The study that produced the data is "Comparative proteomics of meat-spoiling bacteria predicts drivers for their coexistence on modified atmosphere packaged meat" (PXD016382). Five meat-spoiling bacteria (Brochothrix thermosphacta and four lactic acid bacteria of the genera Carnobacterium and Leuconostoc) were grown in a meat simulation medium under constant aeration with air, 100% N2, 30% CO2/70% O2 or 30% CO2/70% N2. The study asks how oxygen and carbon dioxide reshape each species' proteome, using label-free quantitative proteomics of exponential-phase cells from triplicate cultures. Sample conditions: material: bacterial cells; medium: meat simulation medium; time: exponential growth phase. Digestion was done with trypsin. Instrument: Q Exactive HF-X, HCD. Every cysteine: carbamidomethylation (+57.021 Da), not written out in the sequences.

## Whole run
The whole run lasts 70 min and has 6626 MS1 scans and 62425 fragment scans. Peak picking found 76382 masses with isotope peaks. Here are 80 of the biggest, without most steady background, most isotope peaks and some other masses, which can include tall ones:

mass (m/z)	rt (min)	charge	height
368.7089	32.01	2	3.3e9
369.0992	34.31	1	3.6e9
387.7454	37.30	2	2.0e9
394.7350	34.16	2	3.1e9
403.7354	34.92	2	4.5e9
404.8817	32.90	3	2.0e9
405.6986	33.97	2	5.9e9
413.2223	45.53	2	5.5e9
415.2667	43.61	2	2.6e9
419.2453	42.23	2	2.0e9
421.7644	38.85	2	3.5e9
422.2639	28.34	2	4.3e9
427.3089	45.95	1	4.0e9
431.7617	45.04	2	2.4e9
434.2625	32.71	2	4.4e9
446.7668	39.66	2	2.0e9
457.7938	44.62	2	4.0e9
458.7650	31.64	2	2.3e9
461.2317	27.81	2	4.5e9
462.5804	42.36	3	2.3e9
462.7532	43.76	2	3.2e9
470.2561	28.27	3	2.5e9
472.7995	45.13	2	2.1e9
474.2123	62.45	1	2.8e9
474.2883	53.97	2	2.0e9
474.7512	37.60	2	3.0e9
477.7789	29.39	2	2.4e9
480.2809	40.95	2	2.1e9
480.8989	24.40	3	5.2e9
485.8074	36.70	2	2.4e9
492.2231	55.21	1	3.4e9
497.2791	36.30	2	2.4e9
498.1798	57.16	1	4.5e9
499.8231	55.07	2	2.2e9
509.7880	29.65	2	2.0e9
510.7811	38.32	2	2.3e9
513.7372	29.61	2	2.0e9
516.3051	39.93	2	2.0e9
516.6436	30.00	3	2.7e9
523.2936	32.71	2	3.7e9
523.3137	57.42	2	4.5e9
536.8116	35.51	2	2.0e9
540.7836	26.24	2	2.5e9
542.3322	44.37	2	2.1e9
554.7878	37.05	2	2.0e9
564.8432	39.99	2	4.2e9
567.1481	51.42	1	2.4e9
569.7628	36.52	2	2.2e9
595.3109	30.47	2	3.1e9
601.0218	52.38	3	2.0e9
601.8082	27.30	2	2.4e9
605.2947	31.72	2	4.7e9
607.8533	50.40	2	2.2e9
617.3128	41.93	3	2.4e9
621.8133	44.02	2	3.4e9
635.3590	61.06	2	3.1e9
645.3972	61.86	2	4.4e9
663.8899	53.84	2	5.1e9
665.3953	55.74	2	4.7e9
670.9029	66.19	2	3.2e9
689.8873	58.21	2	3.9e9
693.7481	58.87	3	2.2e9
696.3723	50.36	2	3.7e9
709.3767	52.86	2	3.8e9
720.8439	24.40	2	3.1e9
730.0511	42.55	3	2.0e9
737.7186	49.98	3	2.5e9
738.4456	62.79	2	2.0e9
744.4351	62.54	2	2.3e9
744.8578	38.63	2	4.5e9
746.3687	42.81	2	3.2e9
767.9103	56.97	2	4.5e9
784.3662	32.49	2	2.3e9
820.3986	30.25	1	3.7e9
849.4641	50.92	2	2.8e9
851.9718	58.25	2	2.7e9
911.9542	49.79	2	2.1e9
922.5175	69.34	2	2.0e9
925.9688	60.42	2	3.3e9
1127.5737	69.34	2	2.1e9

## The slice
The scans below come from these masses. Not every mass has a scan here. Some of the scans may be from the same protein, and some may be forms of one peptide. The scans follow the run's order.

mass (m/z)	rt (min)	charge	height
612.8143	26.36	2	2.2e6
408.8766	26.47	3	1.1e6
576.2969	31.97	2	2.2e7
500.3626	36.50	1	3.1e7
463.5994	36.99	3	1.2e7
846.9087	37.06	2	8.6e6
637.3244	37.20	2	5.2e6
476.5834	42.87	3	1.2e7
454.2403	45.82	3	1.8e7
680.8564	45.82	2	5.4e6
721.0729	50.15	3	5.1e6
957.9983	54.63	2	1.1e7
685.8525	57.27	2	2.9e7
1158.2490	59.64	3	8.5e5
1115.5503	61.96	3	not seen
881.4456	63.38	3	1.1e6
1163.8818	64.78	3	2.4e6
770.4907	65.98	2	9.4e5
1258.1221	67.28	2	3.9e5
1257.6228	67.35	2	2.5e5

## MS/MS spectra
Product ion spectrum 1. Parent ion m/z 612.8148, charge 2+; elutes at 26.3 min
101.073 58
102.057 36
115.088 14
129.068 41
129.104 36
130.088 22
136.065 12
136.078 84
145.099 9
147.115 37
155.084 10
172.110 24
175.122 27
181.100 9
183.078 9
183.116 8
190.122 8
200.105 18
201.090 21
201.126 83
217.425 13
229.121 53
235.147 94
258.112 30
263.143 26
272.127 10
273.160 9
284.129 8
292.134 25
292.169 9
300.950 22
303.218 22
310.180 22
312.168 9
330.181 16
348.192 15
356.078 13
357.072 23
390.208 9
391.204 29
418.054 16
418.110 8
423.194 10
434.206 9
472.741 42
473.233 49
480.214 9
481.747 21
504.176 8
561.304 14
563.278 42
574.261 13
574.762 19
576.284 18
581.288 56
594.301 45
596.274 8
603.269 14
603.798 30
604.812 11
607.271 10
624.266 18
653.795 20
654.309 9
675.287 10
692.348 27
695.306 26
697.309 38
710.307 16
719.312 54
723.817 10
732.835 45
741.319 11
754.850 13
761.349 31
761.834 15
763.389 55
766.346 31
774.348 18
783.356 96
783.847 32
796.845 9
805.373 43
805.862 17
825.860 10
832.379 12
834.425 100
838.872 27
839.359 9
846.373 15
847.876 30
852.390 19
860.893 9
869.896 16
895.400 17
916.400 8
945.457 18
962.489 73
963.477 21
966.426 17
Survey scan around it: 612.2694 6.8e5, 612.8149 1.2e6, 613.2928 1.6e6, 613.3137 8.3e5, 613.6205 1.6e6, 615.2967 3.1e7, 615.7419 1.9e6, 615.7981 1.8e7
Assignment: VYQAAMEEKR
How sure: 99%
Other possibilities: -
Source protein: Protein DltD (dltD, A0AAW9K235)
Fragment matches:
mz,ion
175.12,y1 +R
303.22,y2 +K
561.30,y4 +EE
692.35,y5 +M
763.39,y6 +A
834.43,y7 +A
962.49,y8 +Q
481.75,y8++
563.28,y9++ +Y
263.14,b2 +VY
391.20,b3 +Q
945.46,y8-NH3
472.74,y8-H2O++
473.23,y8-NH3++
235.15,a2
101.07,immonium Q
102.06,immonium E
136.08,immonium Y

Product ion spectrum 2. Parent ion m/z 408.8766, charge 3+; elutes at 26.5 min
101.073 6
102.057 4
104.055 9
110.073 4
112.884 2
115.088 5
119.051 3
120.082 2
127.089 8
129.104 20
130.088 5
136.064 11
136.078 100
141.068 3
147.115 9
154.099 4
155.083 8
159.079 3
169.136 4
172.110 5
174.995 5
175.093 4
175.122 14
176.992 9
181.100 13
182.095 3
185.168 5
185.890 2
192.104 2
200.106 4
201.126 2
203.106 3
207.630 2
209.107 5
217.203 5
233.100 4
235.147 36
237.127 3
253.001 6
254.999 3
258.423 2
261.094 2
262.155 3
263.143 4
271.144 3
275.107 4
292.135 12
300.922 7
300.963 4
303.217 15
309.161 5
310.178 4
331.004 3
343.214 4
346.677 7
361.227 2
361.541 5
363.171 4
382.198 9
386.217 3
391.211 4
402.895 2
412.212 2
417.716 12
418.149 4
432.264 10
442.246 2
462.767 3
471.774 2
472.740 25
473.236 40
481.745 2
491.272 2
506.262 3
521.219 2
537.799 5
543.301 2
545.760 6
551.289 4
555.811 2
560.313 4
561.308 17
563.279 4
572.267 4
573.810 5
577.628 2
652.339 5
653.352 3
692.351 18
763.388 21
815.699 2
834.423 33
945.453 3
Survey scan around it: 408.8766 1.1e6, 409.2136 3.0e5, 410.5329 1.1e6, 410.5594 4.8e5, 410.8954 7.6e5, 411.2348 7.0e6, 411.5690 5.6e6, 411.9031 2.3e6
The same neutral mass as scan 1, at another charge and at about the same time. The peaks in common include scan 1's y1, y2, y4, y5, y6, y7, y8++ and y9++.
Assignment: VYQAAMEEKR
How sure: 90%
Other possibilities: -
Source protein: Protein DltD (dltD, A0AAW9K235)
Fragment matches:
mz,ion
175.12,y1 +R
303.22,y2 +K
432.26,y3 +E
561.31,y4 +E
692.35,y5 +M
346.68,y5++
763.39,y6 +A
382.20,y6++
834.42,y7 +A
417.72,y7++
481.75,y8++ +Q
563.28,y9++ +Y
263.14,b2 +VY
207.63,y3-H2O++
543.30,y4-H2O
945.45,y8-NH3
472.74,y8-H2O++
473.24,y8-NH3++
235.15,a2
172.11,QA-CO internal
200.11,QA internal
233.10,ME-CO internal
261.09,ME internal
271.14,QAA internal
292.14,YQ internal
363.17,YQA internal
101.07,immonium Q
102.06,immonium E
104.06,immonium M
136.08,immonium Y

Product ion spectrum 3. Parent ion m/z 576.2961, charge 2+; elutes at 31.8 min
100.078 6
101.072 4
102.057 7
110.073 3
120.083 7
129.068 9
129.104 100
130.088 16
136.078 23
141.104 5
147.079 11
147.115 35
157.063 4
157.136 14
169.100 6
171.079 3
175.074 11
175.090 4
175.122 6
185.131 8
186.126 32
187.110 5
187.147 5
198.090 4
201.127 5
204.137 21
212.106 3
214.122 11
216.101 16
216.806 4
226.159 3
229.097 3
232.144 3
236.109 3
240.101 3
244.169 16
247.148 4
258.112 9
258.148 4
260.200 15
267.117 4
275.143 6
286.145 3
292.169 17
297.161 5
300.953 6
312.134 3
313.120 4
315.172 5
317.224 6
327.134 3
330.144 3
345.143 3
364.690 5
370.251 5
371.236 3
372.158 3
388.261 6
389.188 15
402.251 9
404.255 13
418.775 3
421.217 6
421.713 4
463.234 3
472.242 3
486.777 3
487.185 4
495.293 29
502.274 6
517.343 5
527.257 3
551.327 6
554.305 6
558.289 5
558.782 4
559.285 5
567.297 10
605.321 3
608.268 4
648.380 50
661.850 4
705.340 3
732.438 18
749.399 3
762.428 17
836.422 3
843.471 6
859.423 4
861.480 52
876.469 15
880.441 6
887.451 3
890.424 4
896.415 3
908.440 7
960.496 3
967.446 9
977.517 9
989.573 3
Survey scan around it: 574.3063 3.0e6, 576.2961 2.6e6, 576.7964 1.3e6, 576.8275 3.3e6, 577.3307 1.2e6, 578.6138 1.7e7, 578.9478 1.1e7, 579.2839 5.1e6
Assignment: SSTNNPYQIK
How sure: 99%
Other possibilities: -
Source protein: Protein DltD (dltD, A0AAW9K235)
Fragment matches:
mz,ion
147.12,y1 +K
260.20,y2 +I
388.26,y3 +Q
551.33,y4 +Y
648.38,y5 +P
762.43,y6 +N
876.47,y7 +N
977.52,y8 +T
175.07,b2 +SS
129.10,y1-H2O
130.09,y1-NH3
370.25,y3-H2O
371.24,y3-NH3
960.50,y8-NH3
157.06,b2-H2O
258.11,b3-H2O
372.16,b4-H2O
487.19,b5-NH3
147.08,a2
567.30,precursor-H2O++
312.13,TNN-H2O internal
330.14,TNN internal
389.19,PYQ internal
502.27,PYQI internal
101.07,immonium Q
136.08,immonium Y
Probably co-isolated: YKESQLSIGK/2 at m/z 576.82, with y2 204.14, b2 292.17, y3 317.22, y4 404.26, b3 421.22, y5 517.34, y7 732.44, b7 836.42, y8 861.48, y9 989.57

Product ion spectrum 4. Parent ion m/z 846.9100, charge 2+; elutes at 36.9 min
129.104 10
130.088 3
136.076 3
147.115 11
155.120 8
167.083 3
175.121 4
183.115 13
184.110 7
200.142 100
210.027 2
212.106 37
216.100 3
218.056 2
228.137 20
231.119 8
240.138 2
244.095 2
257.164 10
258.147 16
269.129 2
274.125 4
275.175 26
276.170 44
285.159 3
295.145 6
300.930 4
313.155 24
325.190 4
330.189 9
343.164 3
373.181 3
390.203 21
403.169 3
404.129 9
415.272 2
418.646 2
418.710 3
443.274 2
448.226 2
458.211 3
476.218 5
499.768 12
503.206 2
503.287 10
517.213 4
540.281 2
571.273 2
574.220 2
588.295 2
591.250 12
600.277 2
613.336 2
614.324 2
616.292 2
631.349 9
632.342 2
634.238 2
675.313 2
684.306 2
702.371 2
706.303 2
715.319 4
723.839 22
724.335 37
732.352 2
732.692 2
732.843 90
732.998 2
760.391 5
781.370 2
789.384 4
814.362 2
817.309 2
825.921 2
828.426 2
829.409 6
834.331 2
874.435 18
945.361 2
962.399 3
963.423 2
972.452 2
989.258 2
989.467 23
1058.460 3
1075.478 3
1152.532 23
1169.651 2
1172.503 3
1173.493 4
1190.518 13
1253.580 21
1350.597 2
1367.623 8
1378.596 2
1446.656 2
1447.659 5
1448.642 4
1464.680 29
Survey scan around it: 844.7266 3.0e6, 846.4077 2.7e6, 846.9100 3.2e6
Assignment: NLPNTYDNEQLDQK with an M+1 precursor
How sure: 99%
Other possibilities: -
Source protein: Protein DltD (dltD, A0AAW9K235)
Fragment matches:
mz,ion
147.12,y1 +K
275.18,y2 +Q
390.20,y3 +D
503.29,y4 +L
631.35,y5 +Q
760.39,y6 +E
874.44,y7 +N
989.47,y8 +D
1152.53,y9 +Y
1253.58,y10 +T
1367.62,y11 +N
1464.68,y12 +P
732.84,y12++
789.38,y13++ +L
228.14,b2 +NL
325.19,b3 +P
540.28,b5 +NT
129.10,y1-H2O
130.09,y1-NH3
257.16,y2-H2O
258.15,y2-NH3
373.18,y3-NH3
613.34,y5-H2O
614.32,y5-NH3
1350.60,y11-NH3
675.31,y11-H2O++
1446.66,y12-H2O
1447.66,y12-NH3
723.84,y12-H2O++
724.34,y12-NH3++
1172.50,b10-NH3
200.14,a2
184.11,PN-CO internal
212.11,PN internal
216.10,NT internal
244.10,NE internal
295.15,PNT-H2O internal
313.16,PNT internal
476.22,PNTY internal
591.25,PNTYD internal
136.08,immonium Y

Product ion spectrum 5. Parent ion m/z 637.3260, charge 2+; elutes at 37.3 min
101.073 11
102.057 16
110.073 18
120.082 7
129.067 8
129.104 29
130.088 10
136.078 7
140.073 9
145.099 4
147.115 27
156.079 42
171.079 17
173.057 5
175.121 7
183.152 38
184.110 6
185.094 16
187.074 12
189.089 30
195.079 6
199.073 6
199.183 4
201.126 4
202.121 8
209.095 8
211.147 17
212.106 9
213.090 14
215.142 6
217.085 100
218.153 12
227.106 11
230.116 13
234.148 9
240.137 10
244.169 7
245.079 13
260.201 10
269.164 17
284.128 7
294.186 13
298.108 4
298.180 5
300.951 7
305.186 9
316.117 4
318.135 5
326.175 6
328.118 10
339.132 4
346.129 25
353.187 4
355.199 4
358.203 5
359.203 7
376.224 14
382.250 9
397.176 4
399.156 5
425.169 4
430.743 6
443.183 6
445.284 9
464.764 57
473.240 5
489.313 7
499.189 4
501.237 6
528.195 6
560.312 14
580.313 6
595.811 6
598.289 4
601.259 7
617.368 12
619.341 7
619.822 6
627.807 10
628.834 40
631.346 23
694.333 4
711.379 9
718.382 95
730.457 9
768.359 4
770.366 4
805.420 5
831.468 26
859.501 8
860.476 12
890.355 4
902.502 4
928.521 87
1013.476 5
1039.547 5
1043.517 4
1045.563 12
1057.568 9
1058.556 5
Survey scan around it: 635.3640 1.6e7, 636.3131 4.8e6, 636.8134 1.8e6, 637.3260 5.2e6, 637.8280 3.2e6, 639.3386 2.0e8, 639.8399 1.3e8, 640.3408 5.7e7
Assignment: TDEPISADNIAK
How sure: 99%
Other possibilities: -
Source protein: Helix-turn-helix transcriptional regulator (RAK27_04895, A0AAW9JWW1)
Fragment matches:
mz,ion
147.12,y1 +K
218.15,y2 +A
445.28,y4 +NI
560.31,y5 +D
631.35,y6 +A
718.38,y7 +S
831.47,y8 +I
928.52,y9 +P
464.76,y9++
1057.57,y10 +E
217.09,b2 +TD
346.13,b3 +E
443.18,b4 +P
129.10,y1-H2O
130.09,y1-NH3
201.13,y2-NH3
1039.55,y10-H2O
199.07,b2-H2O
328.12,b3-H2O
425.17,b4-H2O
189.09,a2
318.14,a3
183.15,PI-CO internal
187.07,AD internal
209.10,EP-H2O internal
211.15,PI internal
227.11,EP internal
245.08,DE internal
298.18,PIS internal
598.29,PISADN internal
102.06,immonium E

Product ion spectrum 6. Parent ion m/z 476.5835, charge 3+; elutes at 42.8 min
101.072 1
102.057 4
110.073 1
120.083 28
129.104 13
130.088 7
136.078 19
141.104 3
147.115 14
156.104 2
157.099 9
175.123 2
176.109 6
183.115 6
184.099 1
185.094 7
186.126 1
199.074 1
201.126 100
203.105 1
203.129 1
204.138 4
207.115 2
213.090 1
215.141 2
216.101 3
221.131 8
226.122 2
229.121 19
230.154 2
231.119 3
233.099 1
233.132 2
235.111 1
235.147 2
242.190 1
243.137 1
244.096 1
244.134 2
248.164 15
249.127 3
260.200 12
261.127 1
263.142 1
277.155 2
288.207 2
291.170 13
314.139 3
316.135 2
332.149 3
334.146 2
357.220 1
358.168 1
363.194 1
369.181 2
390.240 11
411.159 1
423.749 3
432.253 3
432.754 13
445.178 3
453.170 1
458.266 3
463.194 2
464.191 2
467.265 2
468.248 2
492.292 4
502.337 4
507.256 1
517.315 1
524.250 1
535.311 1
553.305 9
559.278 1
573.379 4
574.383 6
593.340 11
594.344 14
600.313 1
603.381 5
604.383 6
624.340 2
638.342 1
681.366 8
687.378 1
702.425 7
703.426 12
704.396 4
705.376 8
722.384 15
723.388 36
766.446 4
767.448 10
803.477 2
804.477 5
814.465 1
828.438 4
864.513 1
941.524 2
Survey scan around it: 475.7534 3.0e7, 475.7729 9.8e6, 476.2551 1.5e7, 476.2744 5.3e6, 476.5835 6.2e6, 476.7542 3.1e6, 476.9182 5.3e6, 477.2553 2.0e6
Assignment: NEDKLFGAYVSGK
How sure: 99%
Other possibilities: -
Source protein: Protein DltD (dltD, A0AAW9K235)
Fragment matches:
mz,ion
147.12,y1 +K
204.14,y2 +G
291.17,y3 +S
390.24,y4 +V
553.31,y5 +Y
277.16,y5++
624.34,y6 +A
681.37,y7 +G
828.44,y8 +F
941.52,y9 +L
535.31,y10++ +K
244.10,b2 +NE
600.31,b5 +DKL
129.10,y1-H2O
130.09,y1-NH3
186.13,y2-H2O
235.11,b4-H2O++
216.10,a2
226.12,VSG-H2O internal
244.13,VSG internal
357.22,DKL internal
102.06,immonium E
120.08,immonium F
136.08,immonium Y
Probably co-isolated: DLETTMIK/2 at m/z 475.75, with b2 229.12, y2 260.20, b3 358.17, y4 492.29, y5 593.34, y6 722.38

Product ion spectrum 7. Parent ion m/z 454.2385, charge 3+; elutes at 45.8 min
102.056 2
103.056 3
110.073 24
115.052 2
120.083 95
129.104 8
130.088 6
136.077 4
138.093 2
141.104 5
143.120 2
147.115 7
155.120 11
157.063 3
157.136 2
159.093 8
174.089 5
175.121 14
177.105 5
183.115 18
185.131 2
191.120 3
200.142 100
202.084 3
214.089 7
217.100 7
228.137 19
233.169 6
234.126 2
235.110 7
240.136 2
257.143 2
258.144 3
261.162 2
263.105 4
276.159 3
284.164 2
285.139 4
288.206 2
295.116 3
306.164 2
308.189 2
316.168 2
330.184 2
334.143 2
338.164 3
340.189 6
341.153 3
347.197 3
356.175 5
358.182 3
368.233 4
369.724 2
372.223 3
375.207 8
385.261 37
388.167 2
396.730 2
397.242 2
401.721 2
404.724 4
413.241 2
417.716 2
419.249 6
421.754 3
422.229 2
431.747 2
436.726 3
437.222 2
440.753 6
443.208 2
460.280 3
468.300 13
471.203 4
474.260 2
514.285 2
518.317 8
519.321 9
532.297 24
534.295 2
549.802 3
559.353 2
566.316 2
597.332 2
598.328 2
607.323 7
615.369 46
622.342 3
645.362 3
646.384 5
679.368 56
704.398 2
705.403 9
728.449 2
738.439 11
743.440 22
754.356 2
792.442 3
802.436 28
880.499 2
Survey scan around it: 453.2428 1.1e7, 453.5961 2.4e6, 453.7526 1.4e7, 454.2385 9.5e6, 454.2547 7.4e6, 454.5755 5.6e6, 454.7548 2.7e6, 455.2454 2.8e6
Assignment: FDAFHPSVLAEK
How sure: 90%
Other possibilities: -
Source protein: Protein DltD (dltD, A0AAW9K235)
Fragment matches:
mz,ion
147.12,y1 +K
276.16,y2 +E
347.20,y3 +A
460.28,y4 +L
559.35,y5 +V
646.38,y6 +S
743.44,y7 +P
372.22,y7++
880.50,y8 +H
440.75,y8++
514.29,y9++ +F
549.80,y10++ +A
607.32,y11++ +D
263.11,b2 +FD
334.14,b3 +A
129.10,y1-H2O
130.09,y1-NH3
258.14,y2-H2O
431.75,y8-H2O++
235.11,a2
284.16,PSV internal
356.18,AFH internal
471.20,DAFH internal
597.33,PSVLAE internal
102.06,immonium E
110.07,immonium H
120.08,immonium F
Probably co-isolated: NLFM[+15.9949]PIR/2 at m/z 453.75, with y1 175.12, b2 228.14, y2 288.21, b3 375.21, y3 385.26, y4 532.30, y5 679.37

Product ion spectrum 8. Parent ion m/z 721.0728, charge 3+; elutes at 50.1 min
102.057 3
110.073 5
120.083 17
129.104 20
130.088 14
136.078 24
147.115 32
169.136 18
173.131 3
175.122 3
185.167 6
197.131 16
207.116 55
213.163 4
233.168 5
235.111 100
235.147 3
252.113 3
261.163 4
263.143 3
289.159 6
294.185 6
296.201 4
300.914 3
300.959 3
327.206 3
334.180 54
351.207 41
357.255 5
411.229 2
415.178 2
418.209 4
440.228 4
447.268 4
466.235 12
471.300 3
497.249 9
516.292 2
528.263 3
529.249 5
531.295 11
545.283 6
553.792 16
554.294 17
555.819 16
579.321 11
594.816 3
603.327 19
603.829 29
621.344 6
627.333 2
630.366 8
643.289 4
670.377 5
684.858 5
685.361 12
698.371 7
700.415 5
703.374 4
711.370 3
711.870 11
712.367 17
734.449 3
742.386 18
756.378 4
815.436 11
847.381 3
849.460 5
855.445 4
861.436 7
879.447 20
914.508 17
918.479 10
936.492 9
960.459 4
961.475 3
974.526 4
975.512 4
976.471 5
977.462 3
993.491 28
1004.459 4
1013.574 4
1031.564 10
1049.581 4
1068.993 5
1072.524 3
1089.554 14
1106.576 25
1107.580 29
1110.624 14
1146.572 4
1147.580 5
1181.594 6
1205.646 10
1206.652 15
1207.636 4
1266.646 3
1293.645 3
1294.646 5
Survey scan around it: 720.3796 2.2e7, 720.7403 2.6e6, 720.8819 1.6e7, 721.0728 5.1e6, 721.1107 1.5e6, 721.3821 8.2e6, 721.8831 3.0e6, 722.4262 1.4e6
Assignment: IIQHEIDSIPVVDTQNPLK with an M+2 precursor
How sure: 99%
Other possibilities: -
Source protein: Helix-turn-helix transcriptional regulator (RAK27_04895, A0AAW9JWW1)
Fragment matches:
mz,ion
147.12,y1 +K
357.26,y3 +PL
471.30,y4 +N
700.42,y6 +TQ
815.44,y7 +D
914.51,y8 +V
1013.57,y9 +V
1110.62,y10 +P
555.82,y10++
621.34,b5
849.46,b7 +ID
936.49,b8 +S
1049.58,b9 +I
129.10,y1-H2O
130.09,y1-NH3
603.33,b5-H2O
918.48,b8-H2O
1031.56,b9-H2O
516.29,b9-H2O++
296.20,PVV internal
411.23,PVVD internal
102.06,immonium E
110.07,immonium H

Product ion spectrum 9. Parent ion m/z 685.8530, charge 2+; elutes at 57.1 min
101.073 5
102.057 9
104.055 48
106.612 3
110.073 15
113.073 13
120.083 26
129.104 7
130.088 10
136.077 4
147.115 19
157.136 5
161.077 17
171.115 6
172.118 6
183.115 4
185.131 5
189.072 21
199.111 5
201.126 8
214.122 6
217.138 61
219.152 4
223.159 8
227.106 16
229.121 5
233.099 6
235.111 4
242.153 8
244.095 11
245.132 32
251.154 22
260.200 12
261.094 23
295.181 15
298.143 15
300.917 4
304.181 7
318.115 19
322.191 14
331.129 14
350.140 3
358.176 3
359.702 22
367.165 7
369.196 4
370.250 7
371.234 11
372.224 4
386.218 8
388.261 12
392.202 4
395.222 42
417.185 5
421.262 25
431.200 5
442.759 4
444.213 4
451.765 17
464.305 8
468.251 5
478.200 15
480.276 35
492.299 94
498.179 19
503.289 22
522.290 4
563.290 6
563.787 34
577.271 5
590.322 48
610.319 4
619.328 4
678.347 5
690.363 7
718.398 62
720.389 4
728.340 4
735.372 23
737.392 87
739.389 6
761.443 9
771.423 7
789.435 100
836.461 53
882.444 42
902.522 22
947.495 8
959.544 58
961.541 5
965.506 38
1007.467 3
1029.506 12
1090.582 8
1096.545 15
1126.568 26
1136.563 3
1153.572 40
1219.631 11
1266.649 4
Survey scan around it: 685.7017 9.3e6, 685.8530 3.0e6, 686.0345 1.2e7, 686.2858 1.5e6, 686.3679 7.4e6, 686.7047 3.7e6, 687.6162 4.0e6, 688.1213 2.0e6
Assignment: MIPFFGSSELSR
How sure: 90%
Other possibilities: -
Source protein: Protein DltD (dltD, A0AAW9K235)
Fragment matches:
mz,ion
678.35,y6
735.37,y7 +G
882.44,y8 +F
1029.51,y9 +F
1126.57,y10 +P
563.79,y10++
245.13,b2 +MI
217.14,a2
102.06,immonium E
104.06,immonium M
120.08,immonium F

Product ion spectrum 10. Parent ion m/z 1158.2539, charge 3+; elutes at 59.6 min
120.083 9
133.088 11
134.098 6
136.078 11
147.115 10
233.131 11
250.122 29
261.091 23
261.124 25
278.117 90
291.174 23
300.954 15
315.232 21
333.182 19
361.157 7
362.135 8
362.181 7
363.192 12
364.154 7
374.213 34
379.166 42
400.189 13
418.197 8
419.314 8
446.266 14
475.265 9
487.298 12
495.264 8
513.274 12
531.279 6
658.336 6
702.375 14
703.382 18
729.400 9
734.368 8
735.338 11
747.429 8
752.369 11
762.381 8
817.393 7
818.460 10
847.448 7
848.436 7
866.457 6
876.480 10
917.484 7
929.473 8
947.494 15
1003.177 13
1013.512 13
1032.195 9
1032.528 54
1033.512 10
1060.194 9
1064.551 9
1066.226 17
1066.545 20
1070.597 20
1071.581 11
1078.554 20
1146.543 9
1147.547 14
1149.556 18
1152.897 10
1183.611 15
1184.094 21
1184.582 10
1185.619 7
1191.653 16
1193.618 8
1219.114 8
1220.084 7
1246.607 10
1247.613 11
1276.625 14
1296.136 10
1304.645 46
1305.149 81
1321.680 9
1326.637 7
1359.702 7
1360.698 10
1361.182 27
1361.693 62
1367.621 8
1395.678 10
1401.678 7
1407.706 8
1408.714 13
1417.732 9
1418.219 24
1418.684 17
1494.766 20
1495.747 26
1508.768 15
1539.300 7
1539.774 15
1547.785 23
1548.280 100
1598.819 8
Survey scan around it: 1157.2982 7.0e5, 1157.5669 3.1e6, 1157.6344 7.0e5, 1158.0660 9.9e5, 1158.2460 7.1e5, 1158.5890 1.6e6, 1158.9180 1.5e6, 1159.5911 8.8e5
Assignment: NYTPYLIGNAGSQSLTHFLAMEGMGESLTNKK
How sure: 90%
Other possibilities: -
Source protein: Protein DltD (dltD, A0AAW9K235)
Fragment matches:
mz,ion
147.12,y1 +K
876.48,y8
1064.55,y10 +GM
1395.68,y13 +AME
1508.77,y14 +L
1219.11,y23++
1304.65,y25++ +GN
1361.18,y26++ +I
1417.73,y27++ +L
1547.79,y29++ +PY
1032.20,y29+++
278.12,b2 +NY
379.17,b3 +T
752.37,b6 +PYL
495.26,y9-H2O++
1296.14,y25-NH3++
1408.71,y27-H2O++
261.09,b2-NH3
361.16,b3-H2O
362.14,b3-NH3
734.37,b6-H2O
735.34,b6-NH3
847.45,b7-H2O
848.44,b7-NH3
1147.55,b11-NH3
1066.55,b20-NH3++
250.12,a2
374.21,PYL internal
475.27,TPYL internal
487.30,PYLI internal
120.08,immonium F
136.08,immonium Y
1305.15,y25++ isotope
1361.69,y26++ isotope

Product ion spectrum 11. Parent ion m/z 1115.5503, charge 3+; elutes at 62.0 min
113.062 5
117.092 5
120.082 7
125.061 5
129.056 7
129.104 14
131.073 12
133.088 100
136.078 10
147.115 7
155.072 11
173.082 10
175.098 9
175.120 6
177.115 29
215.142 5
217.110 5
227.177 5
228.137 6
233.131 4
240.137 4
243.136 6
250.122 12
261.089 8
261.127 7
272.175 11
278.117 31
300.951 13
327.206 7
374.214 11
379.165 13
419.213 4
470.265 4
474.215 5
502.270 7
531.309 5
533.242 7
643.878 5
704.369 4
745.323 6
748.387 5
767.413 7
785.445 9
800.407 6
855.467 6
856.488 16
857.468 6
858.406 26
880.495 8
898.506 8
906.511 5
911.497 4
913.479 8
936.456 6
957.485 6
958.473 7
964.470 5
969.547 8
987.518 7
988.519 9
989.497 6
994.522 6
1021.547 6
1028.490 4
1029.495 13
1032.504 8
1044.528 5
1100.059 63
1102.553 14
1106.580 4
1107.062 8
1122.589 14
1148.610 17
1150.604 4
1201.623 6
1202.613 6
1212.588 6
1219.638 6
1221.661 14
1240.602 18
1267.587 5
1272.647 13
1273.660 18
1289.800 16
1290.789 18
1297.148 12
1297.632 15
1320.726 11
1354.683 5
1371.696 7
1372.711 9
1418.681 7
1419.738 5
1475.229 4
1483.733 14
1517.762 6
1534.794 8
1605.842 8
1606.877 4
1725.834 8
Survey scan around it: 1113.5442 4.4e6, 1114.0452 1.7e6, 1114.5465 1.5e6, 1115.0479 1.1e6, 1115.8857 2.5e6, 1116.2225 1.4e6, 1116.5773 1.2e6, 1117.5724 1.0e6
Compared with scan 10, this peptide measures about 128.11 Da lighter. Recurring here: that scan's b2, b3 and y1. Moved by the same mass, divided by the ion's charge: scan 10's y10 to 936.46 (y9 here), y13 to 1267.59 (y12 here), y25++ to 1240.60 (y24++ here), y26++ to 1297.15 (y25++ here), y29++ to 1483.73 (y28++ here).
Assignment: NYTPYLIGNAGSQSLTHFLAMEGMGESLTNK
How sure: 90%
Other possibilities: -
Source protein: Protein DltD (dltD, A0AAW9K235)
Fragment matches:
mz,ion
147.12,y1 +K
748.39,y7
936.46,y9 +GM
533.24,y10++ +E
1267.59,y12 +AM
1240.60,y24++
1297.15,y25++ +I
1483.73,y28++ +PYL
989.50,y28+++
278.12,b2 +NY
379.17,b3 +T
129.10,y1-H2O
1475.23,y28-NH3++
261.09,b2-NH3
250.12,a2
120.08,immonium F
136.08,immonium Y

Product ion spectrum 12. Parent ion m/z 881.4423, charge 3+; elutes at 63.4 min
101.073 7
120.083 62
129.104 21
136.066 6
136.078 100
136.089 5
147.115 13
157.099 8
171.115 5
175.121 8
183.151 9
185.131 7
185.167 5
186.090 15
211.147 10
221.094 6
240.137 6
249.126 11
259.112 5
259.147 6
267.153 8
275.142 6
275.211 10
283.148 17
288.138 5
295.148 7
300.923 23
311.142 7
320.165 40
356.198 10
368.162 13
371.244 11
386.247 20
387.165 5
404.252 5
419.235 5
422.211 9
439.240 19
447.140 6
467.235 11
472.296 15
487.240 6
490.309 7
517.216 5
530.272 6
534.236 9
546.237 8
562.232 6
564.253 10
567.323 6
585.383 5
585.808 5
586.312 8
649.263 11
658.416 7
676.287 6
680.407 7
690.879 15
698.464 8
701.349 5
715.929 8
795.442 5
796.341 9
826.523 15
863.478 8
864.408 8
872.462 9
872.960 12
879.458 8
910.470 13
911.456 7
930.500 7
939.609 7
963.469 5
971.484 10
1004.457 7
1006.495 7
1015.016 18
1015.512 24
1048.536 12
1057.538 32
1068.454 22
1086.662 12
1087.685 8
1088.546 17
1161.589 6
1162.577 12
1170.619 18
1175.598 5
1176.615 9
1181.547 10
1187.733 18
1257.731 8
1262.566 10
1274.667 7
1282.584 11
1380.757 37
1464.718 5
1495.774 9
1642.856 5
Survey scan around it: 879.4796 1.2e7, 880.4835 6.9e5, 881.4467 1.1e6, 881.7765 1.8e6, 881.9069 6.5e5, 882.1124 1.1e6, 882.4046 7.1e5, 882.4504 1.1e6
Assignment: VGYFFSGQNFDPLLFDDLYEKK
How sure: 99%
Other possibilities: -
Source protein: Helix-turn-helix transcriptional regulator (RAK27_04895, A0AAW9JWW1)
Fragment matches:
mz,ion
147.12,y1 +K
275.21,y2 +K
404.25,y3 +E
567.32,y4 +Y
680.41,y5 +L
795.44,y6 +D
910.47,y7 +D
1057.54,y8 +F
1170.62,y9 +L
585.81,y9++
1380.76,y11 +PL
690.88,y11++
1495.77,y12 +D
1642.86,y13 +F
971.48,y16++ +GQN
1015.02,y17++ +S
1088.55,y18++ +F
157.10,b2 +VG
320.17,b3 +Y
467.24,b4 +F
1262.57,b11
386.25,y3-H2O
1006.50,y17-NH3++
129.10,a2
439.24,a4
183.15,PL-CO internal
186.09,GQ internal
211.15,PL internal
221.09,GY internal
267.15,FF-CO internal
283.15,YF-CO internal
295.15,FF internal
311.14,YF internal
368.16,GYF internal
387.17,SGQN internal
101.07,immonium Q
120.08,immonium F
136.08,immonium Y
1015.51,y17++ isotope

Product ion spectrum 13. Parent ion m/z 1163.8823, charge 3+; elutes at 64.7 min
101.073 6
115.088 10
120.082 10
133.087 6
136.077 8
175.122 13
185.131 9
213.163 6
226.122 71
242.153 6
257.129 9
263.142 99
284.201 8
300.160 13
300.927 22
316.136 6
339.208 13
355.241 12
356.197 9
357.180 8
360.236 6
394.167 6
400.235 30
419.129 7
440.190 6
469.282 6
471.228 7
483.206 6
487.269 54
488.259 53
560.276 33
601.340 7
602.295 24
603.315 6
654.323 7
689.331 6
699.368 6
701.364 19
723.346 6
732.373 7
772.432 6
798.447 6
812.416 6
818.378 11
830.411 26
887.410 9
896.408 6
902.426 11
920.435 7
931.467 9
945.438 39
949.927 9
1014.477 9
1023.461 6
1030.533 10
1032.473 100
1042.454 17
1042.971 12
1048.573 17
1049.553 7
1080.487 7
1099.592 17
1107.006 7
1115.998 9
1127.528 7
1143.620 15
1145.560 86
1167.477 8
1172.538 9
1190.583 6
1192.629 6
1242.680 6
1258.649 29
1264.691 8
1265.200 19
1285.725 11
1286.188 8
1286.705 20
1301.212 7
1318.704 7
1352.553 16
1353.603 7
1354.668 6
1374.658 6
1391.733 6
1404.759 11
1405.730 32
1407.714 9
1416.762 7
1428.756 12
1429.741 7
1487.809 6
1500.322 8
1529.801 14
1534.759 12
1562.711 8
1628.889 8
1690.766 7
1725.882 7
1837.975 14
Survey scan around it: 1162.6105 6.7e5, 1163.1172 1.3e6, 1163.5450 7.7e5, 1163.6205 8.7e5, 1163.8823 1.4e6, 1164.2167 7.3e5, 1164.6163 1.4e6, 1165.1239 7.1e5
Assignment: GGAPSMMFDSHFSPLQTYEFILSDEVDSPQR with an M+1 precursor
How sure: 99%
Other possibilities: -
Source protein: Protein DltD (dltD, A0AAW9K235)
Fragment matches:
mz,ion
175.12,y1 +R
400.24,y3 +PQ
487.27,y4 +S
602.30,y5 +D
701.36,y6 +V
830.41,y7 +E
945.44,y8 +D
1032.47,y9 +S
1145.56,y10 +L
1258.65,y11 +I
1405.73,y12 +F
1534.76,y13 +E
1352.55,b13
1562.71,b15 +PL
1690.77,b16 +Q
896.41,b17++ +T
1042.45,b19++ +YE
1116.00,b20++ +F
1172.54,b21++ +I
483.21,b6-H2O
887.41,b17-H2O++
1107.01,b20-H2O++
226.12,GAP internal
316.14,PSM internal
339.21,PLQ internal
394.17,TYE internal
440.19,YEF internal
101.07,immonium Q
120.08,immonium F
136.08,immonium Y

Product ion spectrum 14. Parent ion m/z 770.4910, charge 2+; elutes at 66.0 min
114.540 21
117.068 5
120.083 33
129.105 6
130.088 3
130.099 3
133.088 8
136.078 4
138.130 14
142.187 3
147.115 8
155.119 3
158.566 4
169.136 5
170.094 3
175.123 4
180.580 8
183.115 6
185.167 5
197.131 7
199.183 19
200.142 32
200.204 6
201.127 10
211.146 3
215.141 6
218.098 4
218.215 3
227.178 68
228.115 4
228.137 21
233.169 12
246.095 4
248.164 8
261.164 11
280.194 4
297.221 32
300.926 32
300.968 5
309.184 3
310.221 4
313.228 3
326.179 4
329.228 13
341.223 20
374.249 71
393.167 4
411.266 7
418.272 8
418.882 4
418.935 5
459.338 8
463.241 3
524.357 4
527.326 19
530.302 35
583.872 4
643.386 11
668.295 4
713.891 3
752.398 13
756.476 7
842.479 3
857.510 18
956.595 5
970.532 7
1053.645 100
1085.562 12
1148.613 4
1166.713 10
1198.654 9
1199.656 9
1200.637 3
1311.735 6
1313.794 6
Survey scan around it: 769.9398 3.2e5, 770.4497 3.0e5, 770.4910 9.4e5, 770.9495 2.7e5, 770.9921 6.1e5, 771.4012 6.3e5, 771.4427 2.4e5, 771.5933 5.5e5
Assignment: LLFLPVTILPTGQK
How sure: 99%
Other possibilities: -
Source protein: Protein DltD (dltD, A0AAW9K235)
Fragment matches:
mz,ion
147.12,y1 +K
530.30,y5
643.39,y6 +L
756.48,y7 +I
857.51,y8 +T
956.60,y9 +V
1053.65,y10 +P
527.33,y10++
583.87,y11++ +L
1313.79,y12 +F
227.18,b2 +LL
374.25,b3 +F
129.11,y1-H2O
130.09,y1-NH3
199.18,a2
169.14,PV-CO internal
183.12,VT-H2O internal
197.13,PV internal
201.13,VT internal
211.15,LP internal
215.14,TI internal
233.17,LF-CO internal
261.16,LF internal
411.27,LPVT internal
120.08,immonium F

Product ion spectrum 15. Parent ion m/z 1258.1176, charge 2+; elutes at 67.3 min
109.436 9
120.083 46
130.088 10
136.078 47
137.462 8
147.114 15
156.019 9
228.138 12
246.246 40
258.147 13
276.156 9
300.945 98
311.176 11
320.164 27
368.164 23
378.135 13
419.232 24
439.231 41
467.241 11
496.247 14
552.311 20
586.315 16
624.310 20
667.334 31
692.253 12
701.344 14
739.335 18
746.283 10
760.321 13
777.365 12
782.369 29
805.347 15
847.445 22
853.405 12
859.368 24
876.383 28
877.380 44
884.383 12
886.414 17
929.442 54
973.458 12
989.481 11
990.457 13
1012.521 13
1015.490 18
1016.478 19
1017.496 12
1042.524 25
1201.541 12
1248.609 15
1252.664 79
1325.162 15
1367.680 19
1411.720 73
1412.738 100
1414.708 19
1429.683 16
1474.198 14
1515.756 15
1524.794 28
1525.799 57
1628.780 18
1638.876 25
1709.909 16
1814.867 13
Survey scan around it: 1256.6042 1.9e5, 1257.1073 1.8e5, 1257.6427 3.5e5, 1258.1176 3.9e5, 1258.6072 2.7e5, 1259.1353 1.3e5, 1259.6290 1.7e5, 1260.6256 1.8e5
Assignment: VGYFFSGQNFDPLLFDDLYEK with an M+1 precursor
How sure: 95%
Other possibilities: -
Source protein: Helix-turn-helix transcriptional regulator (RAK27_04895, A0AAW9JWW1)
Fragment matches:
mz,ion
147.11,y1 +K
276.16,y2 +E
439.23,y3 +Y
552.31,y4 +L
667.33,y5 +D
782.37,y6 +D
929.44,y7 +F
1042.52,y8 +L
1252.66,y10 +PL
1367.68,y11 +D
1628.78,y13 +NF
320.16,b3 +VGY
467.24,b4 +F
701.34,b6 +FS
886.41,b8 +GQ
130.09,y1-NH3
258.15,y2-H2O
1015.49,y17-H2O++
1248.61,precursor-H2O++
368.16,GYF internal
378.14,FDD internal
120.08,immonium F
136.08,immonium Y

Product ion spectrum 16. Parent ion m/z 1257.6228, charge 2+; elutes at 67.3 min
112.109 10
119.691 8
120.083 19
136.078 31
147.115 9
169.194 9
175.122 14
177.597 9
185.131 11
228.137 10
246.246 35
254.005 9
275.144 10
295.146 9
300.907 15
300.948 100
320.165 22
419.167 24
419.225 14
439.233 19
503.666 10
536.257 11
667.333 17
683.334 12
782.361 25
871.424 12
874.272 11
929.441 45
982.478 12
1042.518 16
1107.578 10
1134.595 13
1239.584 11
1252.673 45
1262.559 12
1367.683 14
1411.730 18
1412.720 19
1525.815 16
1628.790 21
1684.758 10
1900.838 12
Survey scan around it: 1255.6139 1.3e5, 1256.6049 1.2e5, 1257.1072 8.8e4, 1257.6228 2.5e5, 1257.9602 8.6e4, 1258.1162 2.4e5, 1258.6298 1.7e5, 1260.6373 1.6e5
Compared with scan 12, this peptide measures about 128.07 Da lighter. Shared peaks include that scan's b3, b11 and y1. Shifted by that mass: scan 12's y11 to 1252.67 (y10 here), y12 to 1367.68 (y11 here).
Assignment: VGYFFSGQNFDPLLFDDLYEK
How sure: 90%
Other possibilities: -
Source protein: Helix-turn-helix transcriptional regulator (RAK27_04895, A0AAW9JWW1)
Fragment matches:
mz,ion
147.12,y1 +K
667.33,y5
782.36,y6 +D
929.44,y7 +F
1042.52,y8 +L
1252.67,y10 +PL
1367.68,y11 +D
1628.79,y13 +NF
320.17,b3 +VGY
1262.56,b11
683.33,b6-H2O
120.08,immonium F
136.08,immonium Y

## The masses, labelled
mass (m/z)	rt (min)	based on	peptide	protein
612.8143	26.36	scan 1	VYQAAMEEKR	dltD
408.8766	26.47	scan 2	VYQAAMEEKR	dltD
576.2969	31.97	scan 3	SSTNNPYQIK	dltD
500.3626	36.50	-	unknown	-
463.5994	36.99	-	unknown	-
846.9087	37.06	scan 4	NLPNTYDNEQLDQK with an M+1 precursor	dltD
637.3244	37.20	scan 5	TDEPISADNIAK	Helix-turn-helix transcriptional regulator (A0AAW9JWW1)
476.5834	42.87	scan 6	NEDKLFGAYVSGK	dltD
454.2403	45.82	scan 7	FDAFHPSVLAEK	dltD
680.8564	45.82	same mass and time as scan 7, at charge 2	FDAFHPSVLAEK	dltD
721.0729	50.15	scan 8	IIQHEIDSIPVVDTQNPLK with an M+2 precursor	Helix-turn-helix transcriptional regulator (A0AAW9JWW1)
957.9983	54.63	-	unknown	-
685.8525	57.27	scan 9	MIPFFGSSELSR	dltD
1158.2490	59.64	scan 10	NYTPYLIGNAGSQSLTHFLAMEGMGESLTNKK	dltD
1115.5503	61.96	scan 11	NYTPYLIGNAGSQSLTHFLAMEGMGESLTNK	dltD
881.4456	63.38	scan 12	VGYFFSGQNFDPLLFDDLYEKK	Helix-turn-helix transcriptional regulator (A0AAW9JWW1)
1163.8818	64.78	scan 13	GGAPSMMFDSHFSPLQTYEFILSDEVDSPQR with an M+1 precursor	dltD
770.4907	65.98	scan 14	LLFLPVTILPTGQK	dltD
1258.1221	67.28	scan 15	VGYFFSGQNFDPLLFDDLYEK with an M+1 precursor	Helix-turn-helix transcriptional regulator (A0AAW9JWW1)
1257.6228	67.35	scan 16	VGYFFSGQNFDPLLFDDLYEK	Helix-turn-helix transcriptional regulator (A0AAW9JWW1)

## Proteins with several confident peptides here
- Scans 1, 2, 3, 4, 6, 7, 9, 10, 11, 13 and 14: 10 peptides of Protein DltD (dltD, A0AAW9K235). These scans cover residues 24-37, 56-89, 93-124, 137-167, 216-228, 239-252 and 260-269 of its 423 residues.
- Scans 5, 8, 12, 15 and 16: 4 peptides of Helix-turn-helix transcriptional regulator (RAK27_04895, A0AAW9JWW1). These scans cover residues 16-27, 55-76 and 166-184 of its 207 residues.